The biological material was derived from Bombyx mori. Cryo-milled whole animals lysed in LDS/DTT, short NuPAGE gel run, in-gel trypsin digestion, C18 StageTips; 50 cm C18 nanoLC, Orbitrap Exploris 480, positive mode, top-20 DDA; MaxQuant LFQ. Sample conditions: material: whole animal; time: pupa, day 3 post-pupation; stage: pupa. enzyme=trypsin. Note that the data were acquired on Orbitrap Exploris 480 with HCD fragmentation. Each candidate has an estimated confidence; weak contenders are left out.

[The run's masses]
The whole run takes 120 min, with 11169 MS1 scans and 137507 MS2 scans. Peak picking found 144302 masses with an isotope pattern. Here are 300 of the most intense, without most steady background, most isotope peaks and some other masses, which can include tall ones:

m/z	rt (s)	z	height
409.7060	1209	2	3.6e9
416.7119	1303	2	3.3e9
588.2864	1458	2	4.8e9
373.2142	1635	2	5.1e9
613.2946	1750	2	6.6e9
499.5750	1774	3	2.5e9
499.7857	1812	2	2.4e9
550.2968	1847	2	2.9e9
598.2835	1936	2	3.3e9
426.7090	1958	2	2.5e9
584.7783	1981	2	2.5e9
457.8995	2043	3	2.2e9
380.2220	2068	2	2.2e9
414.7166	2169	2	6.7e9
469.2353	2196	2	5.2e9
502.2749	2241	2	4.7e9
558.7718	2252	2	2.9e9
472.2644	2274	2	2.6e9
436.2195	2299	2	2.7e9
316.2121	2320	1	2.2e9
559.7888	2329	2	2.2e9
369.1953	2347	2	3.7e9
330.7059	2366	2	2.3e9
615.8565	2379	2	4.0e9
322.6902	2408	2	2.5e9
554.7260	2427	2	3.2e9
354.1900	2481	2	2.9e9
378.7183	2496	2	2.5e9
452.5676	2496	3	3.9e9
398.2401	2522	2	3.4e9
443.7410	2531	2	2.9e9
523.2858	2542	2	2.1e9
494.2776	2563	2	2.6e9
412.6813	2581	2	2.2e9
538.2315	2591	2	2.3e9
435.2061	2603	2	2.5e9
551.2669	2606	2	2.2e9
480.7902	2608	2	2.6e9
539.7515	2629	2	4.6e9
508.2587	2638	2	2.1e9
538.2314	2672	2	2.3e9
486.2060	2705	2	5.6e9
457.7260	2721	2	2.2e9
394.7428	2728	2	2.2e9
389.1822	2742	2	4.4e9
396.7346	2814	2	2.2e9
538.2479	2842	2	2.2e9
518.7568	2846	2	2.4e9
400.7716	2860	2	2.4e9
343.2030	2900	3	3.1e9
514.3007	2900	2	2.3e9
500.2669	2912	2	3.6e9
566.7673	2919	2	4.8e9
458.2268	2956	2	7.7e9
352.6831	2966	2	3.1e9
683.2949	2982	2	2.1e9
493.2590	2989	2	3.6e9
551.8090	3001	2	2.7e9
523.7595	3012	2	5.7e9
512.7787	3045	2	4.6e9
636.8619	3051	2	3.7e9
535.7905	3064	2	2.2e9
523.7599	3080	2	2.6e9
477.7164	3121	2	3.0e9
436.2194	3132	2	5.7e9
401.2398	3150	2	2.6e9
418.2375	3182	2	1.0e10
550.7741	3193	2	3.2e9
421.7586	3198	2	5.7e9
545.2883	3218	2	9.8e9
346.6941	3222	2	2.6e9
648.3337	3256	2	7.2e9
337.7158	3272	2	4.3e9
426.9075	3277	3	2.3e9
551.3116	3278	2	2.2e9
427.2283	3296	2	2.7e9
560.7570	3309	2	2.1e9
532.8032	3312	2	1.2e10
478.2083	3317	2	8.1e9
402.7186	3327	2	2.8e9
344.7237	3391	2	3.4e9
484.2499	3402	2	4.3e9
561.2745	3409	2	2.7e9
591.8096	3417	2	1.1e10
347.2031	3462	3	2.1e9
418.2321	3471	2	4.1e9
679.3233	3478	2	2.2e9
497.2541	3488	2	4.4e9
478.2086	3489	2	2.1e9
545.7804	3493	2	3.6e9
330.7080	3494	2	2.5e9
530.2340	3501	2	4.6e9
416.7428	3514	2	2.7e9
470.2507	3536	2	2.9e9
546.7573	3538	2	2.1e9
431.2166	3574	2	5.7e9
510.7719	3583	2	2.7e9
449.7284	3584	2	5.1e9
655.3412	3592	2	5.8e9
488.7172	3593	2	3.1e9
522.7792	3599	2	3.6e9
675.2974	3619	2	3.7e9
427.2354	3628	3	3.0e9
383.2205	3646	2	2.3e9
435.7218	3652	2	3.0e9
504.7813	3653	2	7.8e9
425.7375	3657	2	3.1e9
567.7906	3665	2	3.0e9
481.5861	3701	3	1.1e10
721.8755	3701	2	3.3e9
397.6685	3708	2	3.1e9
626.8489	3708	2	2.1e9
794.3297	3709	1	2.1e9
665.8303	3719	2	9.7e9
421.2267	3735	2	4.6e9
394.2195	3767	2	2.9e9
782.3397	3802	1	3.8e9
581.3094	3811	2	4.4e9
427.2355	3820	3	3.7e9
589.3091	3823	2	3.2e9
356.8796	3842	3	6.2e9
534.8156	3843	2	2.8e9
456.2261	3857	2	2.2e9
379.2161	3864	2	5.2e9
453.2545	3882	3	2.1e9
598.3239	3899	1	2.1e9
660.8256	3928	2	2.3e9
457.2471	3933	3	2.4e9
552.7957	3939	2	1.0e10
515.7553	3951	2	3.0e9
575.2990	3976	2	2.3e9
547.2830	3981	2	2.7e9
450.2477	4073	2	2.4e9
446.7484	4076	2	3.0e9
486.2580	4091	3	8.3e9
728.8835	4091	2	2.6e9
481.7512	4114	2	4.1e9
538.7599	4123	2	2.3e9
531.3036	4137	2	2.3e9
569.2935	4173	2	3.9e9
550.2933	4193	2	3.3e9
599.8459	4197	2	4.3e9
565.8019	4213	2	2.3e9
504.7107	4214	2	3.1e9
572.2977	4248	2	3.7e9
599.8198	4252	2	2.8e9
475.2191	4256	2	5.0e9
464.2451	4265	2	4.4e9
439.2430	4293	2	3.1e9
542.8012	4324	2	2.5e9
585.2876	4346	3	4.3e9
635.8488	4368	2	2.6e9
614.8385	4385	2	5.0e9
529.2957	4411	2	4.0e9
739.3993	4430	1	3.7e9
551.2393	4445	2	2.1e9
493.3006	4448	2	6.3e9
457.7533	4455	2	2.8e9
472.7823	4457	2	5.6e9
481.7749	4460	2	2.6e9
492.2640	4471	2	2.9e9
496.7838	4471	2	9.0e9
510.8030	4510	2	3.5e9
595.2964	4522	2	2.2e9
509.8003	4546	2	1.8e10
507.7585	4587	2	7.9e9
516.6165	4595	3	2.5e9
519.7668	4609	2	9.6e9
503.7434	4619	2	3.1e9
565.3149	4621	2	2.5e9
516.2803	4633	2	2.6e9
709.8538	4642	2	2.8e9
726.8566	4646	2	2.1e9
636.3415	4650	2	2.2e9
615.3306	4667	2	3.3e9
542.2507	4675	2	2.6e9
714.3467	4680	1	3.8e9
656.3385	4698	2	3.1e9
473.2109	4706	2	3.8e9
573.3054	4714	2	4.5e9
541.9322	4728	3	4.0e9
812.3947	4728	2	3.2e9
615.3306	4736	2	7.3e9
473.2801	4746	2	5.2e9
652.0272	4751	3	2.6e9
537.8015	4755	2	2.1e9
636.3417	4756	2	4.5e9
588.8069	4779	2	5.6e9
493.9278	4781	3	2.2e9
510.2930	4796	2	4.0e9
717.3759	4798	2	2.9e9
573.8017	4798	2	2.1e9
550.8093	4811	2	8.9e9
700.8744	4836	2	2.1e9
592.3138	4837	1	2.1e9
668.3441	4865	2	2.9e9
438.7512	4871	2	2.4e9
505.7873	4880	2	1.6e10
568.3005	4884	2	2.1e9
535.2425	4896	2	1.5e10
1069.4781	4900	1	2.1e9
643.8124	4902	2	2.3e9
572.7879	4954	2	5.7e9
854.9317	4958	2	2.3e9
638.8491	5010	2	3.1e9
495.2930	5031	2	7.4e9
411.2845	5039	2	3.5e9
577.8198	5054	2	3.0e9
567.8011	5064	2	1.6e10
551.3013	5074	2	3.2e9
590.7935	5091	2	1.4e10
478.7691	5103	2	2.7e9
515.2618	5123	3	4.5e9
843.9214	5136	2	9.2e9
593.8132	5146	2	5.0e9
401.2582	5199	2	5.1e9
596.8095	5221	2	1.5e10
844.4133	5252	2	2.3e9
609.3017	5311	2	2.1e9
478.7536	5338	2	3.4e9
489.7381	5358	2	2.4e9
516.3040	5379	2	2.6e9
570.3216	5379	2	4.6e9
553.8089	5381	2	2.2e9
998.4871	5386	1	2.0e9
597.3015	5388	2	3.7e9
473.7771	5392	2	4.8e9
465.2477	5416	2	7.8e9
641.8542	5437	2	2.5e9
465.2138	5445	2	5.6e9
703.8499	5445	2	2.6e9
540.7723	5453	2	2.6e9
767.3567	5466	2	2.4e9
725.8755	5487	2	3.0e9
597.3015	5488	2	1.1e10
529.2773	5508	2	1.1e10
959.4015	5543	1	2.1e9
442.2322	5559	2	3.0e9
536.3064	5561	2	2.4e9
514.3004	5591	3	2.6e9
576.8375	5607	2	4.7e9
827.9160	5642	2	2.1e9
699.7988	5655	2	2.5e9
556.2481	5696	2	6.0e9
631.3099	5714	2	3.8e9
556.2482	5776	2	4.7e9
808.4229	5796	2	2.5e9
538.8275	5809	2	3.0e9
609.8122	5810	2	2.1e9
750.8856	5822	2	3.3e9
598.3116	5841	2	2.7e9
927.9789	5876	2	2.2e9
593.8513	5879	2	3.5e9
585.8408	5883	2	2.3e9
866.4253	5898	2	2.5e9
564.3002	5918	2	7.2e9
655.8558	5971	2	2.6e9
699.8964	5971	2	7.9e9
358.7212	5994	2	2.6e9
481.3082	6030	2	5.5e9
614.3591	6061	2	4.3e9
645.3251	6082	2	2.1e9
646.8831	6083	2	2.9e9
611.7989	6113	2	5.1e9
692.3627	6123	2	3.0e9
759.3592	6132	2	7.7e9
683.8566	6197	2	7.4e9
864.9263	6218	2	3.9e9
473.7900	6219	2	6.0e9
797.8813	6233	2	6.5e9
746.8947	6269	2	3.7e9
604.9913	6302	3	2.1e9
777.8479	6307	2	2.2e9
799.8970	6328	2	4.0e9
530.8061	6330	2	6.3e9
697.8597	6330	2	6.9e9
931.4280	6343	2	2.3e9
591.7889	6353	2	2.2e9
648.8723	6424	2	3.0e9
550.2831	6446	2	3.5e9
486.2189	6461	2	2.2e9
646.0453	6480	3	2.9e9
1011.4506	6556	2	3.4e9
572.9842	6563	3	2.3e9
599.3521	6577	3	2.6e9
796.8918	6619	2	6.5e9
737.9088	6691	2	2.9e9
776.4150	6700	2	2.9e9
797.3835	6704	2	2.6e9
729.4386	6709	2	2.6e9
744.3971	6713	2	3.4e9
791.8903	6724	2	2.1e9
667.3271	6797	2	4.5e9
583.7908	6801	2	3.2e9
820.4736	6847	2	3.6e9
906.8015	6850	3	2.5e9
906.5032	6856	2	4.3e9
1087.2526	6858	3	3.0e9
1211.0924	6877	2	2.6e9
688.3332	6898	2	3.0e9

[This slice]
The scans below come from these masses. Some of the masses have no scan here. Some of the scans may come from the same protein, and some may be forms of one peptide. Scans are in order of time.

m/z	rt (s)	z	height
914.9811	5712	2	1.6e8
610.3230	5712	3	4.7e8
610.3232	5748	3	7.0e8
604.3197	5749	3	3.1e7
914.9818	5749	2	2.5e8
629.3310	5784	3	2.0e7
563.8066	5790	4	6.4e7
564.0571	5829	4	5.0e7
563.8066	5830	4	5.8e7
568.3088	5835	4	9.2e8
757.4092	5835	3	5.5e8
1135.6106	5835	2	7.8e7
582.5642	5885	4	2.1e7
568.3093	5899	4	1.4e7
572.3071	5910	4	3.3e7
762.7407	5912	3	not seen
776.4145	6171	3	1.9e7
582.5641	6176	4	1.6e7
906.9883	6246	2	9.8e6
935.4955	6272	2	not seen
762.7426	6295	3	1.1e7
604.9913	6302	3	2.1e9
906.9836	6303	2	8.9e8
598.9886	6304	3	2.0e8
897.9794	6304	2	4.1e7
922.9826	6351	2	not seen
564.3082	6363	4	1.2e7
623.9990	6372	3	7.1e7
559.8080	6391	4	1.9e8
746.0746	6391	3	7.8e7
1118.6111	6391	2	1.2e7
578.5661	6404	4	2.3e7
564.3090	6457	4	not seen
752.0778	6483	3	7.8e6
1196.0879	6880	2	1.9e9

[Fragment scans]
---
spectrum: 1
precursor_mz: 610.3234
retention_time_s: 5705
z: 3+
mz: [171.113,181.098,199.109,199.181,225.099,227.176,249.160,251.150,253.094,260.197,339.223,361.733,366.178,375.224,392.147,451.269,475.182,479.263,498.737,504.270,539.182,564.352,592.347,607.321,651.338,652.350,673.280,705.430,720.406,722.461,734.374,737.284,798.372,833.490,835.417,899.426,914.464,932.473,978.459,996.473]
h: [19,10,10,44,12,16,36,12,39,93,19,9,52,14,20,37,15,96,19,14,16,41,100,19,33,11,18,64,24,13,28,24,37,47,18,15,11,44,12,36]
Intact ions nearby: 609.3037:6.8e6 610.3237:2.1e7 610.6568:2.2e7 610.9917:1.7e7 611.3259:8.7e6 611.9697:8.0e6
Best candidate: LLDHILQPTM(+15.99)FEDIK 99%
Protein: Sex-specific storage-protein 1 (SP1, P09179)
Fragment assignments: 260.197 y2+; 375.224 y3+; 504.270 y4+; 651.338 y5+; 798.372 y6+; 899.426 y7+; 996.473 y8+; 498.737 y8++; 227.176 b2+; 479.263 b4+; 592.347 b5+; 705.430 b6+; 833.490 b7+; 734.374 y6-CH4SO+; 835.417 y7-CH4SO+; 932.473 y8-CH4SO+; 978.459 y8-H2O+; 199.181 a2+; 451.269 a4+; 564.352 a5+; 171.113 internal PT-CO; 181.098 internal PT-H2O; 199.109 internal PT; 225.099 internal DH-CO; 251.150 internal HI; 253.094 internal DH; 366.178 internal LDH; 392.147 internal FED; 539.182 internal M(+15.99)FED; 737.284 internal PTM(+15.99)FED

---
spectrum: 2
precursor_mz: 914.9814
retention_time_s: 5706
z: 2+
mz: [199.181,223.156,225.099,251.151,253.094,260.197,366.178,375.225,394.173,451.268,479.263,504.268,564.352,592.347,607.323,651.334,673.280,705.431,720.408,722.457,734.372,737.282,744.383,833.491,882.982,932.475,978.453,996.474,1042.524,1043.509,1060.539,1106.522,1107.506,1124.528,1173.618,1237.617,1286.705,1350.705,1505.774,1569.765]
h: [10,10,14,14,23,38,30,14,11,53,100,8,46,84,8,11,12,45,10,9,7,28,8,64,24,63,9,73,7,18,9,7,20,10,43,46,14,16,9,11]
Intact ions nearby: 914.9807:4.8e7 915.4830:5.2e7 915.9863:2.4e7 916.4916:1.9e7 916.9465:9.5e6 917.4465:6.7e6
Same neutral mass as scan 1, at another charge and at about the same time. The peaks in common include scan 1's b5+, b6+, b7+, y2+, y3+, y4+, y5+ and y8+.
Best candidate: LLDHILQPTM(+15.99)FEDIK 99%
Protein: Sex-specific storage-protein 1 (SP1, P09179)
Fragment assignments: 260.197 y2+; 375.225 y3+; 504.268 y4+; 651.334 y5+; 996.474 y8+; 1124.528 y9+; 1237.617 y10+; 1350.705 y11+; 744.383 y12++; 479.263 b4+; 592.347 b5+; 705.431 b6+; 833.491 b7+; 1569.765 b13+; 734.372 y6-CH4SO+; 932.475 y8-CH4SO+; 1060.539 y9-CH4SO+; 1106.522 y9-H2O+; 1107.506 y9-NH3+; 1173.618 y10-CH4SO+; 1286.705 y11-CH4SO+; 1505.774 b13-CH4SO+; 199.181 a2+; 451.268 a4+; 564.352 a5+; 882.982 precursor-CH4SO++; 223.156 internal HI-CO; 225.099 internal DH-CO; 251.151 internal HI; 253.094 internal DH; 366.178 internal LDH; 737.282 internal PTM(+15.99)FED

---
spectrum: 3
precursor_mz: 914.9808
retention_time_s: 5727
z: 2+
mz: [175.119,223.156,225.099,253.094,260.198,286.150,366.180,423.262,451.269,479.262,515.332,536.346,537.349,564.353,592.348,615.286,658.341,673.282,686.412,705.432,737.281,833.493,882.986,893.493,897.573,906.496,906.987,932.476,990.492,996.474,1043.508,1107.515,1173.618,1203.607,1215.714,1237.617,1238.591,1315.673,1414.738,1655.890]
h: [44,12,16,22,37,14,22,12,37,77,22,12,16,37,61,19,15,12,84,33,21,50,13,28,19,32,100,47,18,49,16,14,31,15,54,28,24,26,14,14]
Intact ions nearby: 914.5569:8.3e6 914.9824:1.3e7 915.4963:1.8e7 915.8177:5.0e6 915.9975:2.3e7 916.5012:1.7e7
Same precursor as scan 2 and at about the same time. Shared peaks include that scan's b4+, b5+, b6+, b7+, y2+, y8+ and y10+.
Best candidate: LLDHILQPTM(+15.99)FEDIK 90%
Protein: Sex-specific storage-protein 1 (SP1, P09179)
Fragment assignments: 260.198 y2+; 996.474 y8+; 1237.617 y10+; 479.262 b4+; 592.348 b5+; 705.432 b6+; 833.493 b7+; 932.476 y8-CH4SO+; 1107.515 y9-NH3+; 1173.618 y10-CH4SO+; 451.269 a4+; 564.353 a5+; 882.986 precursor-CH4SO++; 366.180 internal LDH; 737.281 internal PTM(+15.99)FED

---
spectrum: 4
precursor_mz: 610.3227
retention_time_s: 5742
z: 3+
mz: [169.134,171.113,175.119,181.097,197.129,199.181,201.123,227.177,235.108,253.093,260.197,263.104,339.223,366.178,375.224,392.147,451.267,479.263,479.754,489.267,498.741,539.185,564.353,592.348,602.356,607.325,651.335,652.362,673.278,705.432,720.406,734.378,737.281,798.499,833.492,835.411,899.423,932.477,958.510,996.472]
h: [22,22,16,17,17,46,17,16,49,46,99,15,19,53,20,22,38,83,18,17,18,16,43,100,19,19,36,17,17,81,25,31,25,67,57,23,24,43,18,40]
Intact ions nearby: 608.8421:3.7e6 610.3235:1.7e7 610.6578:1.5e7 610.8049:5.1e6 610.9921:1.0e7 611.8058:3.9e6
Same neutral mass as scan 3, in a different charge state and at about the same time. Recurring here: that scan's b4+, b5+, b6+, b7+, y2+ and y8+.
Best candidate: LLDHILQPTM(+15.99)FEDIK 99%
Protein: Sex-specific storage-protein 1 (SP1, P09179)
Fragment assignments: 260.197 y2+; 375.224 y3+; 651.335 y5+; 899.423 y7+; 996.472 y8+; 498.741 y8++; 227.177 b2+; 479.263 b4+; 592.348 b5+; 705.432 b6+; 833.492 b7+; 734.378 y6-CH4SO+; 932.477 y8-CH4SO+; 199.181 a2+; 451.267 a4+; 564.353 a5+; 253.093 internal DH; 366.178 internal LDH; 392.147 internal FED; 539.185 internal M(+15.99)FED; 737.281 internal PTM(+15.99)FED

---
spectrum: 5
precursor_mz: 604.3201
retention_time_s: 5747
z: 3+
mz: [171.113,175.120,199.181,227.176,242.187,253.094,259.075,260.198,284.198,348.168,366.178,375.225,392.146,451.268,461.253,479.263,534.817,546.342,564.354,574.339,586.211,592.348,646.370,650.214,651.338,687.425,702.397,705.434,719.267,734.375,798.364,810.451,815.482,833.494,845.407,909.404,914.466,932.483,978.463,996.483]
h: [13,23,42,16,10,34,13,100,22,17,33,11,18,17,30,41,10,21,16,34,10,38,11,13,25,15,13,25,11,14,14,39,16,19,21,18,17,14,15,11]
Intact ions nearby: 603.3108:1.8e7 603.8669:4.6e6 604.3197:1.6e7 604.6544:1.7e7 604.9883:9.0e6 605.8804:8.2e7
Best candidate: not identified

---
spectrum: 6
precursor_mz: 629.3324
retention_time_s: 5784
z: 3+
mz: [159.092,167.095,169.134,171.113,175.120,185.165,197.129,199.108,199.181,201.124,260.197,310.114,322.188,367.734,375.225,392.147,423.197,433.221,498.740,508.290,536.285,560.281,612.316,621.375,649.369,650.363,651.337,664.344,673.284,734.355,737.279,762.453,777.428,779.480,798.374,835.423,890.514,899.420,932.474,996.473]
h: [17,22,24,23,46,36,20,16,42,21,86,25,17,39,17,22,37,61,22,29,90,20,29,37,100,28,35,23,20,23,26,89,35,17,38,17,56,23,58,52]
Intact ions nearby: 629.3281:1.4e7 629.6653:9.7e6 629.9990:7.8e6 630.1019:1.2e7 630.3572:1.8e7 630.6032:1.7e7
Against scan 1, the neutral mass is about 57.03 Da heavier. Shared peaks include that scan's y2+, y3+, y5+, y6+, y7+, y8+ and y8++. Shifted by that mass: scan 1's b4+ to 536.285, b5+ to 649.369, b6+ to 762.453, b7+ to 890.514.
Best candidate: (+57.02)-LLDHILQPTM(+15.99)FEDIK 50%; else LLDH(+57.02)ILQPTM(+15.99)FEDIK 20%
The site of the modification is ambiguous.
Protein: Sex-specific storage-protein 1 (SP1, P09179), if the peptide is right
Fragment assignments under the best match: 260.197 y2+; 375.225 y3+; 651.337 y5+; 798.374 y6+; 899.420 y7+; 996.473 y8+; 498.740 y8++; 171.113 b1+; 536.285 b4+; 649.369 b5+; 762.453 b6+; 890.514 b7+; 835.423 y7-CH4SO+; 932.474 y8-CH4SO+; 508.290 a4+; 621.375 a5+; 199.108 internal PT; 392.147 internal FED; 737.279 internal PTM(+15.99)FED

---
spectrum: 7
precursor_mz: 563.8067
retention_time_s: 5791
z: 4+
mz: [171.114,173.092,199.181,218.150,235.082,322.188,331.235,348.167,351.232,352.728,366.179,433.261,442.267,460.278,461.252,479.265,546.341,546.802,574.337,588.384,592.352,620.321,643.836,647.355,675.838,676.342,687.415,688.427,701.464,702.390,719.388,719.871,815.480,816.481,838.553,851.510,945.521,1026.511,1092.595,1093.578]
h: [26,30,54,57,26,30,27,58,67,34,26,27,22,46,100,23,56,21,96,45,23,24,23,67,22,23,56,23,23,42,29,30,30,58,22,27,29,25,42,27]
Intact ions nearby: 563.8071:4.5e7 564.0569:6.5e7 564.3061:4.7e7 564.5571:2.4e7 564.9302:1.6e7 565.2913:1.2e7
Best candidate: none found

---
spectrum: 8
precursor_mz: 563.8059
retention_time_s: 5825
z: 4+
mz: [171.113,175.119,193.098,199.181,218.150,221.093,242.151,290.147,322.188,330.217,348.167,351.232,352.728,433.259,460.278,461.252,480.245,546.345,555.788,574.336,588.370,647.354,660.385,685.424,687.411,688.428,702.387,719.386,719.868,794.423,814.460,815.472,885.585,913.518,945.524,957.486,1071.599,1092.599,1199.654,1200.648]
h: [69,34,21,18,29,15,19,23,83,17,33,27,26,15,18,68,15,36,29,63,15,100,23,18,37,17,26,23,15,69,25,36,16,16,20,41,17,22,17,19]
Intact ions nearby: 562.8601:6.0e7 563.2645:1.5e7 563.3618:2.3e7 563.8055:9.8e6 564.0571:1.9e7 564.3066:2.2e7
Best candidate: LLD(-18.01)HILQPTM(+15.99)FEDIKEIAK 80%
Protein: Sex-specific storage-protein 1 (SP1, P09179), if the peptide is right
Fragment assignments: 218.150 y2+; 460.278 y4+; 588.370 y5+; 351.232 y6++; 945.524 y8+; 1092.599 y9+; 461.252 b4+; 574.336 b5+; 687.411 b6+; 815.472 b7+; 199.181 a2+; 433.259 a4+; 546.345 a5+; 348.167 internal LD(-18.01)H

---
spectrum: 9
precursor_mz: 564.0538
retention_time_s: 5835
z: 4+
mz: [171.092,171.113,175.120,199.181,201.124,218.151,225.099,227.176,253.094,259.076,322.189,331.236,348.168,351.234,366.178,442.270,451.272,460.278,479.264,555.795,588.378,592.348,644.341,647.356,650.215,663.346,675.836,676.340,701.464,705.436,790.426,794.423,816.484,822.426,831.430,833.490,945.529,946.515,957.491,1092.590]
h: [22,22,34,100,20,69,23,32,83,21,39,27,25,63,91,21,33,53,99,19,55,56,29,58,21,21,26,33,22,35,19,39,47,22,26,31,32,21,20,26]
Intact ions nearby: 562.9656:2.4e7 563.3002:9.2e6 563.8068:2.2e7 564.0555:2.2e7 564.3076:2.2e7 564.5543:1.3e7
Best candidate: LLDHILQ(-17.03)PTM(+15.99)FEDIKEIAK 40%
Protein: Sex-specific storage-protein 1 (SP1, P09179), if the peptide is right
Fragment assignments: 218.151 y2+; 331.236 y3+; 460.278 y4+; 588.378 y5+; 701.464 y6+; 351.234 y6++; 816.484 y7+; 945.529 y8+; 1092.590 y9+; 831.430 y14++; 676.340 y17+++; 227.176 b2+; 479.264 b4+; 592.348 b5+; 705.436 b6+; 201.124 y2-NH3+; 442.270 y4-H2O+; 822.426 y14-H2O++; 199.181 a2+; 451.272 a4+; 225.099 internal DH-CO; 253.094 internal DH; 366.178 internal LDH

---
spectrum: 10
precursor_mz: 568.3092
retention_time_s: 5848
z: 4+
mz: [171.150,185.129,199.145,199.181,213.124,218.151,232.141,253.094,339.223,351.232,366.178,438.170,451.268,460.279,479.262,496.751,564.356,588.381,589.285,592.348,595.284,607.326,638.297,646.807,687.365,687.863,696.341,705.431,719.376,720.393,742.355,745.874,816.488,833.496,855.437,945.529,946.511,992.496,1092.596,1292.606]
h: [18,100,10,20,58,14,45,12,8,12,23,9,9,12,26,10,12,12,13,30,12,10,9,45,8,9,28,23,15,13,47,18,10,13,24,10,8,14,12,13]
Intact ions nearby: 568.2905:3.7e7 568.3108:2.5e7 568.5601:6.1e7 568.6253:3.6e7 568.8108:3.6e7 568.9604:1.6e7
Compared with scan 1, this peptide measures about 441.26 Da heavier. Shared peaks include that scan's b4+, b5+, b6+ and b7+. Moved by the same mass, divided by the ion's charge: scan 1's y3+ to 816.488 (y7+ here), y4+ to 945.529 (y8+ here), y5+ to 1092.596 (y9+ here), y8++ to 719.376 (y12++ here).
Best candidate: LLDHILQPTM(+15.99)FEDIKEIAK 99%
Protein: Sex-specific storage-protein 1 (SP1, P09179)
Fragment assignments: 218.151 y2+; 460.279 y4+; 588.381 y5+; 351.232 y6++; 816.488 y7+; 945.529 y8+; 1092.596 y9+; 719.376 y12++; 479.262 b4+; 592.348 b5+; 705.431 b6+; 833.496 b7+; 199.181 a2+; 451.268 a4+; 564.356 a5+; 366.178 internal LDH

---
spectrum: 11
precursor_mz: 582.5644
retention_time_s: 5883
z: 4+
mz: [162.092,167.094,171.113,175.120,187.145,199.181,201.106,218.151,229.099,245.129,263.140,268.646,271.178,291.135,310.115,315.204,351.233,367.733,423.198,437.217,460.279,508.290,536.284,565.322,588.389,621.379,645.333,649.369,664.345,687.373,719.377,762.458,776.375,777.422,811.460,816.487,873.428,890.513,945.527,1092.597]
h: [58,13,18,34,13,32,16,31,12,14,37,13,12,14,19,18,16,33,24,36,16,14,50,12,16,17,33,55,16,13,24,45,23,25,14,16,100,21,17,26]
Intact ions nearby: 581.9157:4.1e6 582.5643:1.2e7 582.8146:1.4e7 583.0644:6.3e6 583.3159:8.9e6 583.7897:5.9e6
Against scan 10, this peptide measures about 57.02 Da heavier. Recurring here: scan 10's y2+, y4+, y6++, y7+, y8+, y9+ and y12++. Shifted by that mass: that scan's b4+ to 536.284, b5+ to 649.369, b6+ to 762.458, b7+ to 890.513.
Best candidate: (+57.02)-LLDHILQPTM(+15.99)FEDIKEIAK 55%; else LLDH(+57.02)ILQPTM(+15.99)FEDIKEIAK 25%
The site of the modification is ambiguous.
Protein: Sex-specific storage-protein 1 (SP1, P09179), if the peptide is right
Fragment assignments under the best match: 218.151 y2+; 460.279 y4+; 351.233 y6++; 816.487 y7+; 945.527 y8+; 1092.597 y9+; 719.377 y12++; 171.113 b1+; 536.284 b4+; 268.646 b4++; 649.369 b5+; 762.458 b6+; 890.513 b7+; 687.373 y12-CH4SO++; 508.290 a4+; 621.379 a5+

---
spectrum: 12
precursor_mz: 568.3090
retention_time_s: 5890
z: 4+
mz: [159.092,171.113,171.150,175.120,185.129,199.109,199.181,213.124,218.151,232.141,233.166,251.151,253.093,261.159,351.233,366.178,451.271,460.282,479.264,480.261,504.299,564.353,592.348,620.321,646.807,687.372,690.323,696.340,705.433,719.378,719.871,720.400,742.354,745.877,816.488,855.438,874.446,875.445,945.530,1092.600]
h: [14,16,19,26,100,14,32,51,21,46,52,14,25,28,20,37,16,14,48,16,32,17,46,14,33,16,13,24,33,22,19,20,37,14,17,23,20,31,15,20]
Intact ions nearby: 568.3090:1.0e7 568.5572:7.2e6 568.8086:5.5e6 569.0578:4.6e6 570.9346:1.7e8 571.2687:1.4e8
The same precursor as scan 10. Recurring here: scan 10's b6+, y2+, y4+, y6++, y7+, y8+, y9+ and y12++.
Best candidate: LLDHILQPTM(+15.99)FEDIKEIAK 99%
Protein: Sex-specific storage-protein 1 (SP1, P09179)
Fragment assignments: 218.151 y2+; 460.282 y4+; 351.233 y6++; 816.488 y7+; 945.530 y8+; 1092.600 y9+; 620.321 y10++; 719.378 y12++; 479.264 b4+; 592.348 b5+; 705.433 b6+; 687.372 y12-CH4SO++; 199.181 a2+; 451.271 a4+; 564.353 a5+; 366.178 internal LDH

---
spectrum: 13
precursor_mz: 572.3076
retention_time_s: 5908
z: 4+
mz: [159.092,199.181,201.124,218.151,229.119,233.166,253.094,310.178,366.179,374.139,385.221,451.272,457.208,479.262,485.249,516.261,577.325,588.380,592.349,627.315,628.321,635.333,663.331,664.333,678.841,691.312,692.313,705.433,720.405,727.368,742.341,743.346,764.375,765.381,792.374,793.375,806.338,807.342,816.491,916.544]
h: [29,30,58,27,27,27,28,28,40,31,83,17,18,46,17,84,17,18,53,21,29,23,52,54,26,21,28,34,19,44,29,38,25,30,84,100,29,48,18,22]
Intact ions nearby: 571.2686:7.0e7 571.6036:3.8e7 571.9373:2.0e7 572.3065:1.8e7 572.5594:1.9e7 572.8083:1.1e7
Against scan 10, this peptide measures about 15.99 Da heavier. Recurring here: that scan's b4+, b5+, b6+, y2+, y5+ and y7+. Shifted by that mass, divided by the ion's charge: that scan's y12++ to 727.368.
Best candidate: LLDHILQPTM(+31.99)FEDIKEIAK 85%
Protein: Sex-specific storage-protein 1 (SP1, P09179)
Fragment assignments: 218.151 y2+; 588.380 y5+; 816.491 y7+; 628.321 y10++; 678.841 y11++; 727.368 y12++; 485.249 y12+++; 479.262 b4+; 592.349 b5+; 705.433 b6+; 793.375 b13++; 201.124 y2-NH3+; 199.181 a2+; 451.272 a4+; 366.179 internal LDH

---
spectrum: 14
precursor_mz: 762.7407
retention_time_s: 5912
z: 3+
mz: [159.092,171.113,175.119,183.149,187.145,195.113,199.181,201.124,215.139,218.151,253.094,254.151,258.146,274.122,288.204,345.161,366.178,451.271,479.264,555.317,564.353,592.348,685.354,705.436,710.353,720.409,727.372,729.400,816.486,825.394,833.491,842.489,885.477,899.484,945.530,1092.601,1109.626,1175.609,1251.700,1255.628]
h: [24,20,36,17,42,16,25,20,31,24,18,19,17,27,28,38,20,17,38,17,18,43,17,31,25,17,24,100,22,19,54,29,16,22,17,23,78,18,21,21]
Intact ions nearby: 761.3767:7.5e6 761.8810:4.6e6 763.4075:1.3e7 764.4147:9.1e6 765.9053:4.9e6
The same neutral mass as scan 13, in a different charge state and at about the same time. Shared peaks include scan 13's b4+, b5+, b6+, y2+, y7+ and y12++.
Best candidate: LLDHILQPTM(+31.99)FEDIKEIAK 90%
Protein: Sex-specific storage-protein 1 (SP1, P09179)
Fragment assignments: 218.151 y2+; 816.486 y7+; 945.530 y8+; 1092.601 y9+; 1255.628 y10+; 727.372 y12++; 479.264 b4+; 592.348 b5+; 705.436 b6+; 833.491 b7+; 201.124 y2-NH3+; 199.181 a2+; 451.271 a4+; 564.353 a5+; 366.178 internal LDH

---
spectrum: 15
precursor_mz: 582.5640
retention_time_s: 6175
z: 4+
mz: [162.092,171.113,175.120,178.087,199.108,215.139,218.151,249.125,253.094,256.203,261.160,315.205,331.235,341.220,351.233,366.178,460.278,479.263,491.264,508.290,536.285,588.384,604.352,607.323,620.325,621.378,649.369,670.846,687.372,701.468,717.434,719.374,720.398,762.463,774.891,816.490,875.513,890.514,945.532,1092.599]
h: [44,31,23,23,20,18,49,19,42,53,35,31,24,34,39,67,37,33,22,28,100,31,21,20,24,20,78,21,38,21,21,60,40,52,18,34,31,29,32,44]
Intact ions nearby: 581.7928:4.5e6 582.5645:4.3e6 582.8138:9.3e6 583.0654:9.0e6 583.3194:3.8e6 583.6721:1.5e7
Best candidate: (+57.02)-LLDHILQPTM(+15.99)FEDIKEIAK 40%; else LLDH(+57.02)ILQPTM(+15.99)FEDIKEIAK 25%
The site of the modification is ambiguous.
Protein: Sex-specific storage-protein 1 (SP1, P09179), if the peptide is right
Fragment assignments under the best match: 218.151 y2+; 331.235 y3+; 460.278 y4+; 701.468 y6+; 351.233 y6++; 816.490 y7+; 945.532 y8+; 1092.599 y9+; 620.325 y10++; 670.846 y11++; 719.374 y12++; 171.113 b1+; 536.285 b4+; 649.369 b5+; 762.463 b6+; 890.514 b7+; 687.372 y12-CH4SO++; 774.891 y13-NH3++; 256.203 a2+; 508.290 a4+; 621.378 a5+; 199.108 internal PT; 253.094 internal DH; 366.178 internal LDH; 479.263 internal LDHI

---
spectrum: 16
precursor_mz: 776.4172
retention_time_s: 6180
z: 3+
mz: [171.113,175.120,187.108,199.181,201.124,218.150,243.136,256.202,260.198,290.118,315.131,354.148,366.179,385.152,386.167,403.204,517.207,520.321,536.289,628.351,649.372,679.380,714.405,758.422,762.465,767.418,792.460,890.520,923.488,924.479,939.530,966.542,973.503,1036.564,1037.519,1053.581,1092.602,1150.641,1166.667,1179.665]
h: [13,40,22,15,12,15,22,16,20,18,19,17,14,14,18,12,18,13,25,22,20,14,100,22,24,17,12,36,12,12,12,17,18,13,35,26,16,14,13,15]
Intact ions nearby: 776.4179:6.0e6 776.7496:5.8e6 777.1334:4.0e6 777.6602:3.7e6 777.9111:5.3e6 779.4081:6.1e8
Best candidate: (+57.02)-LLDHILQPTM(+15.99)FEDIKEIAK 20%; else LLDH(+57.02)ILQPTM(+15.99)FEDIKEIAK 15%
The site of the modification is ambiguous.
Protein: Sex-specific storage-protein 1 (SP1, P09179), if the peptide is right
Fragment assignments under the best match: 218.150 y2+; 1092.602 y9+; 171.113 b1+; 536.289 b4+; 649.372 b5+; 762.465 b6+; 890.520 b7+; 201.124 y2-NH3+; 256.202 a2+; 366.179 internal LDH

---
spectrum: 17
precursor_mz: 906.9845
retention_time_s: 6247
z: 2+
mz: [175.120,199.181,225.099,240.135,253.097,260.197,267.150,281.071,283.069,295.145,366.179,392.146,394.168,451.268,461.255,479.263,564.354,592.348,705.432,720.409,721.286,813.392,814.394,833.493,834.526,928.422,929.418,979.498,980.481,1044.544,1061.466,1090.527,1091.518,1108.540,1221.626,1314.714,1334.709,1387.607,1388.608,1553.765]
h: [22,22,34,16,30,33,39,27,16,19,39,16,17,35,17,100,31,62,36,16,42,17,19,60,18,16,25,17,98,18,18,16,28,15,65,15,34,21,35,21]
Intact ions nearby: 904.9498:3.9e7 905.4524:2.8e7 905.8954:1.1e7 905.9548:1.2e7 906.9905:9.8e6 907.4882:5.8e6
Against scan 4, this peptide measures about 15.99 Da lighter. Recurring here: that scan's b4+, b5+, b6+, b7+ and y2+. Shifted by that mass: scan 4's y8+ to 980.481.
Best candidate: LLDHILQPTMFEDIK 90%
Protein: Sex-specific storage-protein 1 (SP1, P09179)
Fragment assignments: 260.197 y2+; 980.481 y8+; 1108.540 y9+; 1221.626 y10+; 1334.709 y11+; 479.263 b4+; 592.348 b5+; 705.432 b6+; 833.493 b7+; 1553.765 b13+; 1090.527 y9-H2O+; 1091.518 y9-NH3+; 461.255 b4-H2O+; 199.181 a2+; 451.268 a4+; 564.354 a5+; 366.179 internal LDH; 392.146 internal FED; 721.286 internal PTMFED

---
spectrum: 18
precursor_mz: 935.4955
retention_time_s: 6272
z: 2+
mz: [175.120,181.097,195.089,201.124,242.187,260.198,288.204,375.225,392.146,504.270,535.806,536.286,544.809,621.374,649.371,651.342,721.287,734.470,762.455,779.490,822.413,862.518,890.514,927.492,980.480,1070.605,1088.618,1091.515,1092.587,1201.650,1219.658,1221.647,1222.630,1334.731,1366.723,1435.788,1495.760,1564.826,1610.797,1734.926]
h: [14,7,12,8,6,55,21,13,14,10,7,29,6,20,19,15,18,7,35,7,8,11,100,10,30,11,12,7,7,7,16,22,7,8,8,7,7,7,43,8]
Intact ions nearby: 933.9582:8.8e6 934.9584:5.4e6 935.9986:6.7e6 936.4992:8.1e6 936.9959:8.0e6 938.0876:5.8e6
Relative to scan 17, this peptide measures about 57.02 Da heavier. Shared peaks include scan 17's y2+ and y8+. Shifted by that mass: scan 17's b4+ to 536.286, b5+ to 649.371, b6+ to 762.455, b7+ to 890.514, b13+ to 1610.797.
Best candidate: LLDH(+57.02)ILQPTMFEDIK 65%; else LLD(+57.02)HILQPTMFEDIK 10%
The site of the modification is ambiguous.
Protein: Sex-specific storage-protein 1 (SP1, P09179), if the peptide is right
Fragment assignments under the best match: 260.198 y2+; 375.225 y3+; 504.270 y4+; 651.342 y5+; 980.480 y8+; 822.413 y13++; 536.286 b4+; 649.371 b5+; 762.455 b6+; 890.514 b7+; 1088.618 b9+; 544.809 b9++; 1219.658 b10+; 1366.723 b11+; 1495.760 b12+; 1610.797 b13+; 242.187 y2-H2O+; 1091.515 y9-NH3+; 1070.605 b9-H2O+; 535.806 b9-H2O++; 1201.650 b10-H2O+; 621.374 a5+; 862.518 a7+; 392.146 internal FED; 721.287 internal PTMFED

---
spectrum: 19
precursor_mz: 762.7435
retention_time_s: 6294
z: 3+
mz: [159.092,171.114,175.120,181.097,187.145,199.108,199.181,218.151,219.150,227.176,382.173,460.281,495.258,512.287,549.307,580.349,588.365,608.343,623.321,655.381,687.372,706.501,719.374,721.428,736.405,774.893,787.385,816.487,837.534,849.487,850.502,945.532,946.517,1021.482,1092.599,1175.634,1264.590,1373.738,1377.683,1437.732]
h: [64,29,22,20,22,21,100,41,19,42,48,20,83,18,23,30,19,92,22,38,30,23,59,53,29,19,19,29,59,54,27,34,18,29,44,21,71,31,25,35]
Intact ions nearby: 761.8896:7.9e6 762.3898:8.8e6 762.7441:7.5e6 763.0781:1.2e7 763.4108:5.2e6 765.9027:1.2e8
Compared with scan 10, this peptide measures about 16.00 Da heavier. Recurring here: scan 10's y2+, y4+, y7+, y8+, y9+ and y12++. Shifted by that mass: that scan's b4+ to 495.258, b5+ to 608.343, b6+ to 721.428, b7+ to 849.487.
Best candidate: LLDH(+15.99)ILQPTM(+15.99)FEDIKEIAK 70%
Protein: Sex-specific storage-protein 1 (SP1, P09179), if the peptide is right
Fragment assignments: 218.151 y2+; 460.281 y4+; 816.487 y7+; 945.532 y8+; 1092.599 y9+; 1437.732 y12+; 719.374 y12++; 227.176 b2+; 495.258 b4+; 608.343 b5+; 721.428 b6+; 849.487 b7+; 1175.634 y10-CH4SO+; 1373.738 y12-CH4SO+; 687.372 y12-CH4SO++; 774.893 y13-NH3++; 199.181 a2+; 580.349 a5+; 171.114 internal PT-CO; 181.097 internal PT-H2O; 199.108 internal PT; 382.173 internal LDH(+15.99)

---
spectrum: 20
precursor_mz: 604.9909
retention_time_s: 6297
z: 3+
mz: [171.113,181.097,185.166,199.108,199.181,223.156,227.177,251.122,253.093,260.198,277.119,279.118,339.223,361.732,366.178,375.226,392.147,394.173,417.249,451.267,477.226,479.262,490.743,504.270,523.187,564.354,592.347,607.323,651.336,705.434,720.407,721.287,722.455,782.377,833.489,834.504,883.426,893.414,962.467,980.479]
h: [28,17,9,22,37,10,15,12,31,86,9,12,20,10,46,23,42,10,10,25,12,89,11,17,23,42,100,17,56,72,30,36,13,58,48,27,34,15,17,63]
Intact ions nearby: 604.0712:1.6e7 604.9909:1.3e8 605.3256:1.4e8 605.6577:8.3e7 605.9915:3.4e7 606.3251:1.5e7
Same neutral mass as scan 17, in a different charge state. Shared peaks include scan 17's b4+, b5+, b6+, b7+, y2+ and y8+.
Best candidate: LLDHILQPTMFEDIK 99%
Protein: Sex-specific storage-protein 1 (SP1, P09179)
Fragment assignments: 260.198 y2+; 375.226 y3+; 504.270 y4+; 651.336 y5+; 782.377 y6+; 883.426 y7+; 980.479 y8+; 490.743 y8++; 227.177 b2+; 479.262 b4+; 592.347 b5+; 705.434 b6+; 833.489 b7+; 417.249 b7++; 962.467 y8-H2O+; 199.181 a2+; 451.267 a4+; 564.354 a5+; 171.113 internal PT-CO; 181.097 internal PT-H2O; 199.108 internal PT; 251.122 internal MF-CO; 253.093 internal DH; 277.119 internal FE; 279.118 internal MF; 366.178 internal LDH; 392.147 internal FED; 523.187 internal MFED; 721.287 internal PTMFED

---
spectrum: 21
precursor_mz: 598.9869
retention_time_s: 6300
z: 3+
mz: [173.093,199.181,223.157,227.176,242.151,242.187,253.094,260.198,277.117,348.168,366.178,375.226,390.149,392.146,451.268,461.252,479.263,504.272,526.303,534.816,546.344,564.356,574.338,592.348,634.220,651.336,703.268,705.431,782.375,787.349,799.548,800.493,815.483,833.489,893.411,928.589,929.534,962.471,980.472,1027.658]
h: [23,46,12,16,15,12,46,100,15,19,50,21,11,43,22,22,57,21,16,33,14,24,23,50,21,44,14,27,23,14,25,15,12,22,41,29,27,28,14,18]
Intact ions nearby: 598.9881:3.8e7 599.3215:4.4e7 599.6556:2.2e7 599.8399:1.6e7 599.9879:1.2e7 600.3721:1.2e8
Relative to scan 20, this peptide measures about 18.01 Da lighter. Recurring here: that scan's b5+, b6+, b7+, y2+, y3+, y4+, y5+ and y6+. Moved by the same mass: that scan's y8+ to 962.471.
Best candidate: LLDHILQPT(-18.01)MFEDIK 85%
Protein: Sex-specific storage-protein 1 (SP1, P09179)
Fragment assignments: 260.198 y2+; 375.226 y3+; 504.272 y4+; 651.336 y5+; 782.375 y6+; 962.471 y8+; 227.176 b2+; 479.263 b4+; 592.348 b5+; 705.431 b6+; 833.489 b7+; 242.187 y2-H2O+; 461.252 b4-H2O+; 574.338 b5-H2O+; 815.483 b7-H2O+; 199.181 a2+; 451.268 a4+; 564.356 a5+; 242.151 internal LQ; 253.094 internal DH; 277.117 internal FE; 366.178 internal LDH; 392.146 internal FED

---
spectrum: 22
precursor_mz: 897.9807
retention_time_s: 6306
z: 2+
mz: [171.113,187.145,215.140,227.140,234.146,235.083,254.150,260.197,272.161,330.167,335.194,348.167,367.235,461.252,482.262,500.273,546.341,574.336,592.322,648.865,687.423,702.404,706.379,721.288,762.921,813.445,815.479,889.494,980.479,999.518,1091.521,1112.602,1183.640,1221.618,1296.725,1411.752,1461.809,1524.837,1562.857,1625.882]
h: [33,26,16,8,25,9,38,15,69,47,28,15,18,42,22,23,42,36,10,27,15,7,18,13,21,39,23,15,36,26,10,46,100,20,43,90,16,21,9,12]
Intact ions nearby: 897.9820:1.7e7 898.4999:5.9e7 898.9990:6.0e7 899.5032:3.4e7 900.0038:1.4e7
Best candidate: LLD(-18.01)HILQPTMFEDIK 35%
Protein: Sex-specific storage-protein 1 (SP1, P09179), if the peptide is right
Fragment assignments: 260.197 y2+; 980.479 y8+; 1221.618 y10+; 461.252 b4+; 574.336 b5+; 687.423 b6+; 815.479 b7+; 546.341 a5+

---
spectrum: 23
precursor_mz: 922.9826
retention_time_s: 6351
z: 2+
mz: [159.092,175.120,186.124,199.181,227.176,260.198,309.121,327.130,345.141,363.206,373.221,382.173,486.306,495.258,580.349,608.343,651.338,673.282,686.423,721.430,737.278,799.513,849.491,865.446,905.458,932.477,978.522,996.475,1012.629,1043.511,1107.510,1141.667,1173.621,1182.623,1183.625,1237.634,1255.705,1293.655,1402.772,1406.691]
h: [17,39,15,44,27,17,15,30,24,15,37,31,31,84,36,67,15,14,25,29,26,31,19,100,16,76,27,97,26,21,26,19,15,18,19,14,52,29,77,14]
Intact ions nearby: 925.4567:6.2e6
Compared with scan 1, this peptide measures about 16.00 Da heavier. Recurring here: that scan's b2+, y2+, y5+ and y8+. Moved by the same mass: that scan's b4+ to 495.258, b5+ to 608.343, b6+ to 721.430, b7+ to 849.491.
Best candidate: LLDH(+15.99)ILQPTM(+15.99)FEDIK 70%
Protein: Sex-specific storage-protein 1 (SP1, P09179), if the peptide is right
Fragment assignments: 260.198 y2+; 651.338 y5+; 996.475 y8+; 227.176 b2+; 495.258 b4+; 608.343 b5+; 721.430 b6+; 849.491 b7+; 932.477 y8-CH4SO+; 1107.510 y9-NH3+; 1173.621 y10-CH4SO+; 199.181 a2+; 580.349 a5+; 382.173 internal LDH(+15.99)

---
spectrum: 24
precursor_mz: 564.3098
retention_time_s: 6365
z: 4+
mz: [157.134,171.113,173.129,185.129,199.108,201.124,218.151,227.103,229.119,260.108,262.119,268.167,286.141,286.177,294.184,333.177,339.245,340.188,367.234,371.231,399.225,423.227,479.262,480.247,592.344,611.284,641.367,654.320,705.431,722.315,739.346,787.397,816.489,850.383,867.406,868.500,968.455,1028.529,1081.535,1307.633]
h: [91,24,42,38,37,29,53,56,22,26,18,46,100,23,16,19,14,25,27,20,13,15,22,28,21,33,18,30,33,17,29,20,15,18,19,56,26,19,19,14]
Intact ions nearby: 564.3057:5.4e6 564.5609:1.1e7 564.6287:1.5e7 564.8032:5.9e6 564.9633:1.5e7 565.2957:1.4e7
Compared with scan 12, this peptide measures about 16.00 Da lighter. Recurring here: that scan's b4+, b5+, b6+, y2+ and y7+.
Best candidate: LLDHILQPTMFEDIKEIAK 90%
Protein: Sex-specific storage-protein 1 (SP1, P09179)
Fragment assignments: 218.151 y2+; 816.489 y7+; 479.262 b4+; 592.344 b5+; 705.431 b6+; 201.124 y2-NH3+; 286.177 y5-NH3++; 371.231 internal IKE
Apparently also in the isolation window: ALTVPELTQQMFDAK/3 at m/z 564.63, with 185.129 b2+; 333.177 y3+; 480.247 y4+; 611.284 y5+; 739.346 y6+; 867.406 y7+; 968.455 y8+; 1081.535 y9+; 1307.633 y11+

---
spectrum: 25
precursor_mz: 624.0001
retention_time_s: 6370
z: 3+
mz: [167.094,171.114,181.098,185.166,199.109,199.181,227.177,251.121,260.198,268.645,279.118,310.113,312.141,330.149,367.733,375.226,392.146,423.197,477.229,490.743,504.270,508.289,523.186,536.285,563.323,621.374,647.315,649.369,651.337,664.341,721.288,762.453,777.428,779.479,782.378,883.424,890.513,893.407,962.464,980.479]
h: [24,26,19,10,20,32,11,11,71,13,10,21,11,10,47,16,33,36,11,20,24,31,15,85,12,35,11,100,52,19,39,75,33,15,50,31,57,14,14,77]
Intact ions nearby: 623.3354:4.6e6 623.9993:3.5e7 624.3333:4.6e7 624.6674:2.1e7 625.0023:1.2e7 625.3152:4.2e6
Best candidate: (+57.02)-LLDHILQPTMFEDIK 35%; else LLDH(+57.02)ILQPTMFEDIK 35%
The site of the modification is ambiguous.
Protein: Sex-specific storage-protein 1 (SP1, P09179), if the peptide is right
Fragment assignments under the best match: 260.198 y2+; 375.226 y3+; 504.270 y4+; 651.337 y5+; 782.378 y6+; 883.424 y7+; 980.479 y8+; 490.743 y8++; 171.114 b1+; 536.285 b4+; 268.645 b4++; 649.369 b5+; 762.453 b6+; 890.513 b7+; 962.464 y8-H2O+; 508.289 a4+; 621.374 a5+; 181.098 internal PT-H2O; 199.109 internal PT; 199.181 internal IL-CO; 227.177 internal IL; 251.121 internal MF-CO; 279.118 internal MF; 312.141 internal PTM-H2O; 330.149 internal PTM; 392.146 internal FED; 523.186 internal MFED; 721.288 internal PTMFED

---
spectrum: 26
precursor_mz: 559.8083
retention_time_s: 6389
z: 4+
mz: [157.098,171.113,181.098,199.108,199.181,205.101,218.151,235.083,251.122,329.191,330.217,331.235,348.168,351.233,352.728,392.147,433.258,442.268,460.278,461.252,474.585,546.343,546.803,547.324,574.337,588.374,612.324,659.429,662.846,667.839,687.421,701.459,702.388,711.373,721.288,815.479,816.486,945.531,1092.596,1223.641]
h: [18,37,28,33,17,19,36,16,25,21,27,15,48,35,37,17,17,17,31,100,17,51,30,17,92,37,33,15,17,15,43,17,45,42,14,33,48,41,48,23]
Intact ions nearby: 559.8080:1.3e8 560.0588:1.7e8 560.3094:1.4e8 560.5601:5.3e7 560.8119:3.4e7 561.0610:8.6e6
Relative to scan 24, the neutral mass is about 18.01 Da lighter. Recurring here: that scan's y2+ and y7+. Shifted by that mass: that scan's b4+ to 461.252, b5+ to 574.337, b6+ to 687.421.
Best candidate: LLD(-18.01)HILQPTMFEDIKEIAK 85%
Protein: Sex-specific storage-protein 1 (SP1, P09179)
Fragment assignments: 218.151 y2+; 331.235 y3+; 460.278 y4+; 588.374 y5+; 701.459 y6+; 351.233 y6++; 816.486 y7+; 945.531 y8+; 1092.596 y9+; 546.803 y9++; 1223.641 y10+; 612.324 y10++; 662.846 y11++; 711.373 y12++; 474.585 y12+++; 461.252 b4+; 574.337 b5+; 687.421 b6+; 815.479 b7+; 442.268 y4-H2O+; 199.181 a2+; 433.258 a4+; 546.343 a5+; 659.429 a6+; 171.113 internal PT-CO; 181.098 internal PT-H2O; 199.108 internal PT; 235.083 internal D(-18.01)H; 348.168 internal LD(-18.01)H; 392.147 internal FED; 721.288 internal PTMFED

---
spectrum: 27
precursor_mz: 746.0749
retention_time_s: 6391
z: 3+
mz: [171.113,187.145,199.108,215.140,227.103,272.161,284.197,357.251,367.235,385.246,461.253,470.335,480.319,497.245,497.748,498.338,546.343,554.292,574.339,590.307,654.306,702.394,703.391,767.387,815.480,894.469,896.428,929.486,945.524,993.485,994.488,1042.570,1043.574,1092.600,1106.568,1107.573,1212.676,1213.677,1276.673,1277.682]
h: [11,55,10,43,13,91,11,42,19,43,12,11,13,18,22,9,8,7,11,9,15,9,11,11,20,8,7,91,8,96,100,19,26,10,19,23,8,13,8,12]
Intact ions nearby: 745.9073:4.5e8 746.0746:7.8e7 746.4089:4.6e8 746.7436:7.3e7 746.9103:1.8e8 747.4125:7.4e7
Best candidate: LLD(-18.01)HILQPTMFEDIKEIAK 35%
Protein: Sex-specific storage-protein 1 (SP1, P09179), if the peptide is right
Fragment assignments: 945.524 y8+; 1092.600 y9+; 461.253 b4+; 574.339 b5+; 815.480 b7+; 546.343 a5+

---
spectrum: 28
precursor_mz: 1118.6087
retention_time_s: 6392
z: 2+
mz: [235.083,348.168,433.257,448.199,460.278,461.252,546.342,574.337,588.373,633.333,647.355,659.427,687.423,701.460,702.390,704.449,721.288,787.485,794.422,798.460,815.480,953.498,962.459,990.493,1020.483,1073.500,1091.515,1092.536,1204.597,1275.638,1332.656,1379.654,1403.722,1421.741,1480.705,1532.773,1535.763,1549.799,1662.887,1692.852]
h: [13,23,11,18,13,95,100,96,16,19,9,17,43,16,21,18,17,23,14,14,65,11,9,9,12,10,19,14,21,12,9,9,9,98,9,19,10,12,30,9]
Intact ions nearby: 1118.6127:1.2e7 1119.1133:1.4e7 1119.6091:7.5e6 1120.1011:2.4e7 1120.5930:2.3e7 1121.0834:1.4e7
Best candidate: LLD(-18.01)HILQPTMFEDIKEIAK 35%
Protein: Sex-specific storage-protein 1 (SP1, P09179), if the peptide is right
Fragment assignments: 460.278 y4+; 588.373 y5+; 701.460 y6+; 1421.741 y12+; 1549.799 y13+; 1662.887 y14+; 461.252 b4+; 574.337 b5+; 687.423 b6+; 815.480 b7+; 1535.763 b13+; 953.498 b16++; 1532.773 y13-NH3+; 798.460 b7-NH3+; 433.257 a4+; 546.342 a5+; 659.427 a6+; 787.485 a7+; 235.083 internal D(-18.01)H; 348.168 internal LD(-18.01)H; 721.288 internal PTMFED

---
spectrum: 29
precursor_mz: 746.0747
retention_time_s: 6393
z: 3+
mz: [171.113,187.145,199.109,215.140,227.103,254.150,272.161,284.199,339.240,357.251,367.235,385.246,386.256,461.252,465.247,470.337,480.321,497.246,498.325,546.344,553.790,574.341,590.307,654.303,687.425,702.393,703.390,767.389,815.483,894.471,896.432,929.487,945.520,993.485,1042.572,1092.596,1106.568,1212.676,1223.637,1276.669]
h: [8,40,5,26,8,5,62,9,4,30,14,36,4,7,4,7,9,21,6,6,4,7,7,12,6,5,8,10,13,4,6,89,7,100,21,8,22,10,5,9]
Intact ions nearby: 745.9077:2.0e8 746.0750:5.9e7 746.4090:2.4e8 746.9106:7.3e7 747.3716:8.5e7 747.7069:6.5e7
Best candidate: LLD(-18.01)HILQPTMFEDIKEIAK 35%
Protein: Sex-specific storage-protein 1 (SP1, P09179), if the peptide is right
Fragment assignments: 945.520 y8+; 1092.596 y9+; 1223.637 y10+; 461.252 b4+; 574.341 b5+; 687.425 b6+; 815.483 b7+; 546.344 a5+

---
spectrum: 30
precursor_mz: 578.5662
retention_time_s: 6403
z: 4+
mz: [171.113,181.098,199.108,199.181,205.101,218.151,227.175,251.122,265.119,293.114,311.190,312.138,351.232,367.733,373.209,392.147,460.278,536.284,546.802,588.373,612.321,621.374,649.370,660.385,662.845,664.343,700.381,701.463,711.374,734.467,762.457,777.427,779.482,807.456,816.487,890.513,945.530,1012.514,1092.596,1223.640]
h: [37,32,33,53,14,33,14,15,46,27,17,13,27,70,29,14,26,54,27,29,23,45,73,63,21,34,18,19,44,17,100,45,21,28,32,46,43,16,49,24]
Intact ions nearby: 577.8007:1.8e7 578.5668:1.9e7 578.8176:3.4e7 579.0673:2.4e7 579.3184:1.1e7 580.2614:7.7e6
Against scan 24, the neutral mass is about 57.03 Da heavier. Shared peaks include that scan's y2+ and y7+. Shifted by that mass: that scan's b4+ to 536.284, b5+ to 649.370, b6+ to 762.457.
Best candidate: LLDH(+57.02)ILQPTMFEDIKEIAK 55%; else (+57.02)-LLDHILQPTMFEDIKEIAK 10%; else LLD(+57.02)HILQPTMFEDIKEIAK 10%
The site of the modification is ambiguous.
Protein: Sex-specific storage-protein 1 (SP1, P09179), if the peptide is right
Fragment assignments under the best match: 218.151 y2+; 460.278 y4+; 588.373 y5+; 701.463 y6+; 351.232 y6++; 816.487 y7+; 945.530 y8+; 1092.596 y9+; 546.802 y9++; 1223.640 y10+; 612.321 y10++; 662.845 y11++; 711.374 y12++; 227.175 b2+; 536.284 b4+; 649.370 b5+; 762.457 b6+; 890.513 b7+; 199.181 a2+; 621.374 a5+; 171.113 internal PT-CO; 181.098 internal PT-H2O; 199.108 internal PT; 392.147 internal FED

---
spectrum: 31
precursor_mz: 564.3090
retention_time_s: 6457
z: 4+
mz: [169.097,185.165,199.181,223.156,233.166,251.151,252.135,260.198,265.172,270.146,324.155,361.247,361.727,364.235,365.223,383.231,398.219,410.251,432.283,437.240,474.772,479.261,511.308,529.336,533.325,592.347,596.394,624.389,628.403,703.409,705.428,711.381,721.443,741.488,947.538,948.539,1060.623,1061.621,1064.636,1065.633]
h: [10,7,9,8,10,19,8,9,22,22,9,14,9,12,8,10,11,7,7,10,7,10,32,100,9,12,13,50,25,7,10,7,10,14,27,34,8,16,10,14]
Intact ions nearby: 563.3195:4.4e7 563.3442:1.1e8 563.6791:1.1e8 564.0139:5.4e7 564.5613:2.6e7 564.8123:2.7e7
Same precursor as scan 24, but 2 min later. Shared peaks include scan 24's b4+, b5+ and b6+.
Best candidate: LLDHILQPTMFEDIKEIAK 60%
Protein: Sex-specific storage-protein 1 (SP1, P09179), if the peptide is right
Fragment assignments: 711.381 y12++; 479.261 b4+; 592.347 b5+; 705.428 b6+; 199.181 a2+
Apparently also in the isolation window: IFLHLPPEIVPATLK/3 at m/z 563.34, with 260.198 y2+; 361.247 y3+; 432.283 y4+; 529.336 y5+; 624.389 b5+; 628.403 y6+; 721.443 b6+; 741.488 y7+; 947.538 b8+; 1060.623 b9+; 1064.636 y10+

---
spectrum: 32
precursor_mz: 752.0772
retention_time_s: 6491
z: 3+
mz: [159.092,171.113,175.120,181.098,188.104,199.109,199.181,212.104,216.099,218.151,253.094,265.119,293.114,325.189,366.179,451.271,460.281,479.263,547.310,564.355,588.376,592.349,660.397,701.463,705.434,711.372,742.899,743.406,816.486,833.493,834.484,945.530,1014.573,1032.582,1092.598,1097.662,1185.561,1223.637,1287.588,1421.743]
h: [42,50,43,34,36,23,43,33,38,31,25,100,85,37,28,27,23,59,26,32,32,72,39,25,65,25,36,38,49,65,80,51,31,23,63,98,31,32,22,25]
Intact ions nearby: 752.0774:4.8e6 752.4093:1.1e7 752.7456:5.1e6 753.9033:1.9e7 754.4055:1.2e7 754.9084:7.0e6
The same neutral mass as scan 24, at another charge, but 2 min later. The peaks in common include that scan's b4+, b5+, b6+, y2+ and y7+.
Best candidate: LLDHILQPTMFEDIKEIAK 99%
Protein: Sex-specific storage-protein 1 (SP1, P09179)
Fragment assignments: 218.151 y2+; 460.281 y4+; 588.376 y5+; 701.463 y6+; 816.486 y7+; 945.530 y8+; 1092.598 y9+; 1223.637 y10+; 1421.743 y12+; 711.372 y12++; 479.263 b4+; 592.349 b5+; 705.434 b6+; 833.493 b7+; 1014.573 b9-NH3+; 199.181 a2+; 451.271 a4+; 564.355 a5+; 171.113 internal PT-CO; 181.098 internal PT-H2O; 199.109 internal PT; 253.094 internal DH; 366.179 internal LDH

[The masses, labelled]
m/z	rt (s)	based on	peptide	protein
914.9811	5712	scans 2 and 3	LLDHILQPTM(+15.99)FEDIK	SP1
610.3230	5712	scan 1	LLDHILQPTM(+15.99)FEDIK	SP1
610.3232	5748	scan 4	LLDHILQPTM(+15.99)FEDIK	SP1
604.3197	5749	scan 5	unknown	-
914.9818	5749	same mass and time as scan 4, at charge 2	LLDHILQPTM(+15.99)FEDIK	SP1
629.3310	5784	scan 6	(+57.02)-LLDHILQPTM(+15.99)FEDIK (uncertain)	SP1, if the peptide is right
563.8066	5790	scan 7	unknown	-
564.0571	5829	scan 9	LLDHILQ(-17.03)PTM(+15.99)FEDIKEIAK (only a guess)	SP1, if the peptide is right
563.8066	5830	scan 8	LLD(-18.01)HILQPTM(+15.99)FEDIKEIAK (uncertain)	SP1, if the peptide is right
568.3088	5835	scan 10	LLDHILQPTM(+15.99)FEDIKEIAK	SP1
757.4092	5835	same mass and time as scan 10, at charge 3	LLDHILQPTM(+15.99)FEDIKEIAK	SP1
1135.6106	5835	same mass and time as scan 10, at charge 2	LLDHILQPTM(+15.99)FEDIKEIAK	SP1
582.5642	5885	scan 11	(+57.02)-LLDHILQPTM(+15.99)FEDIKEIAK (uncertain)	SP1, if the peptide is right
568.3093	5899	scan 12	LLDHILQPTM(+15.99)FEDIKEIAK	SP1
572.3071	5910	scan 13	LLDHILQPTM(+31.99)FEDIKEIAK	SP1
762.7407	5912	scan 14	LLDHILQPTM(+31.99)FEDIKEIAK	SP1
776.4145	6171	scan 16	(+57.02)-LLDHILQPTM(+15.99)FEDIKEIAK (only a guess)	SP1, if the peptide is right
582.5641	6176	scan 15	(+57.02)-LLDHILQPTM(+15.99)FEDIKEIAK (only a guess)	SP1, if the peptide is right
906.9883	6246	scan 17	LLDHILQPTMFEDIK	SP1
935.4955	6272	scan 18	LLDH(+57.02)ILQPTMFEDIK (uncertain)	SP1, if the peptide is right
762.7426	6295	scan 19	LLDH(+15.99)ILQPTM(+15.99)FEDIKEIAK (uncertain)	SP1, if the peptide is right
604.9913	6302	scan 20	LLDHILQPTMFEDIK	SP1
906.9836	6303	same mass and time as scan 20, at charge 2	LLDHILQPTMFEDIK	SP1
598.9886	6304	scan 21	LLDHILQPT(-18.01)MFEDIK	SP1
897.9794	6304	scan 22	LLD(-18.01)HILQPTMFEDIK (only a guess)	SP1, if the peptide is right
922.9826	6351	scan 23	LLDH(+15.99)ILQPTM(+15.99)FEDIK (uncertain)	SP1, if the peptide is right
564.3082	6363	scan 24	LLDHILQPTMFEDIKEIAK	SP1
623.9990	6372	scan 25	(+57.02)-LLDHILQPTMFEDIK (only a guess)	SP1, if the peptide is right
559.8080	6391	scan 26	LLD(-18.01)HILQPTMFEDIKEIAK	SP1
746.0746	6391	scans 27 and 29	LLD(-18.01)HILQPTMFEDIKEIAK (only a guess)	SP1, if the peptide is right
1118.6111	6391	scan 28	LLD(-18.01)HILQPTMFEDIKEIAK (only a guess)	SP1, if the peptide is right
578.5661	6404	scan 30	LLDH(+57.02)ILQPTMFEDIKEIAK (uncertain)	SP1, if the peptide is right
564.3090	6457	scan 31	LLDHILQPTMFEDIKEIAK (uncertain)	SP1, if the peptide is right
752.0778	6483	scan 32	LLDHILQPTMFEDIKEIAK	SP1
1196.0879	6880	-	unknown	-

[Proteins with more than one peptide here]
- Scans 1, 2, 3, 4, 10, 12, 13, 14, 17, 20, 21, 24, 26 and 32: 2 peptides of Sex-specific storage-protein 1 (SP1, P09179). These scans cover residues 47-65 of its 747 residues. Scans 6, 8, 9, 11, 15, 16, 18, 19, 22, 23, 25, 27, 28, 29, 30 and 31 may belong here too.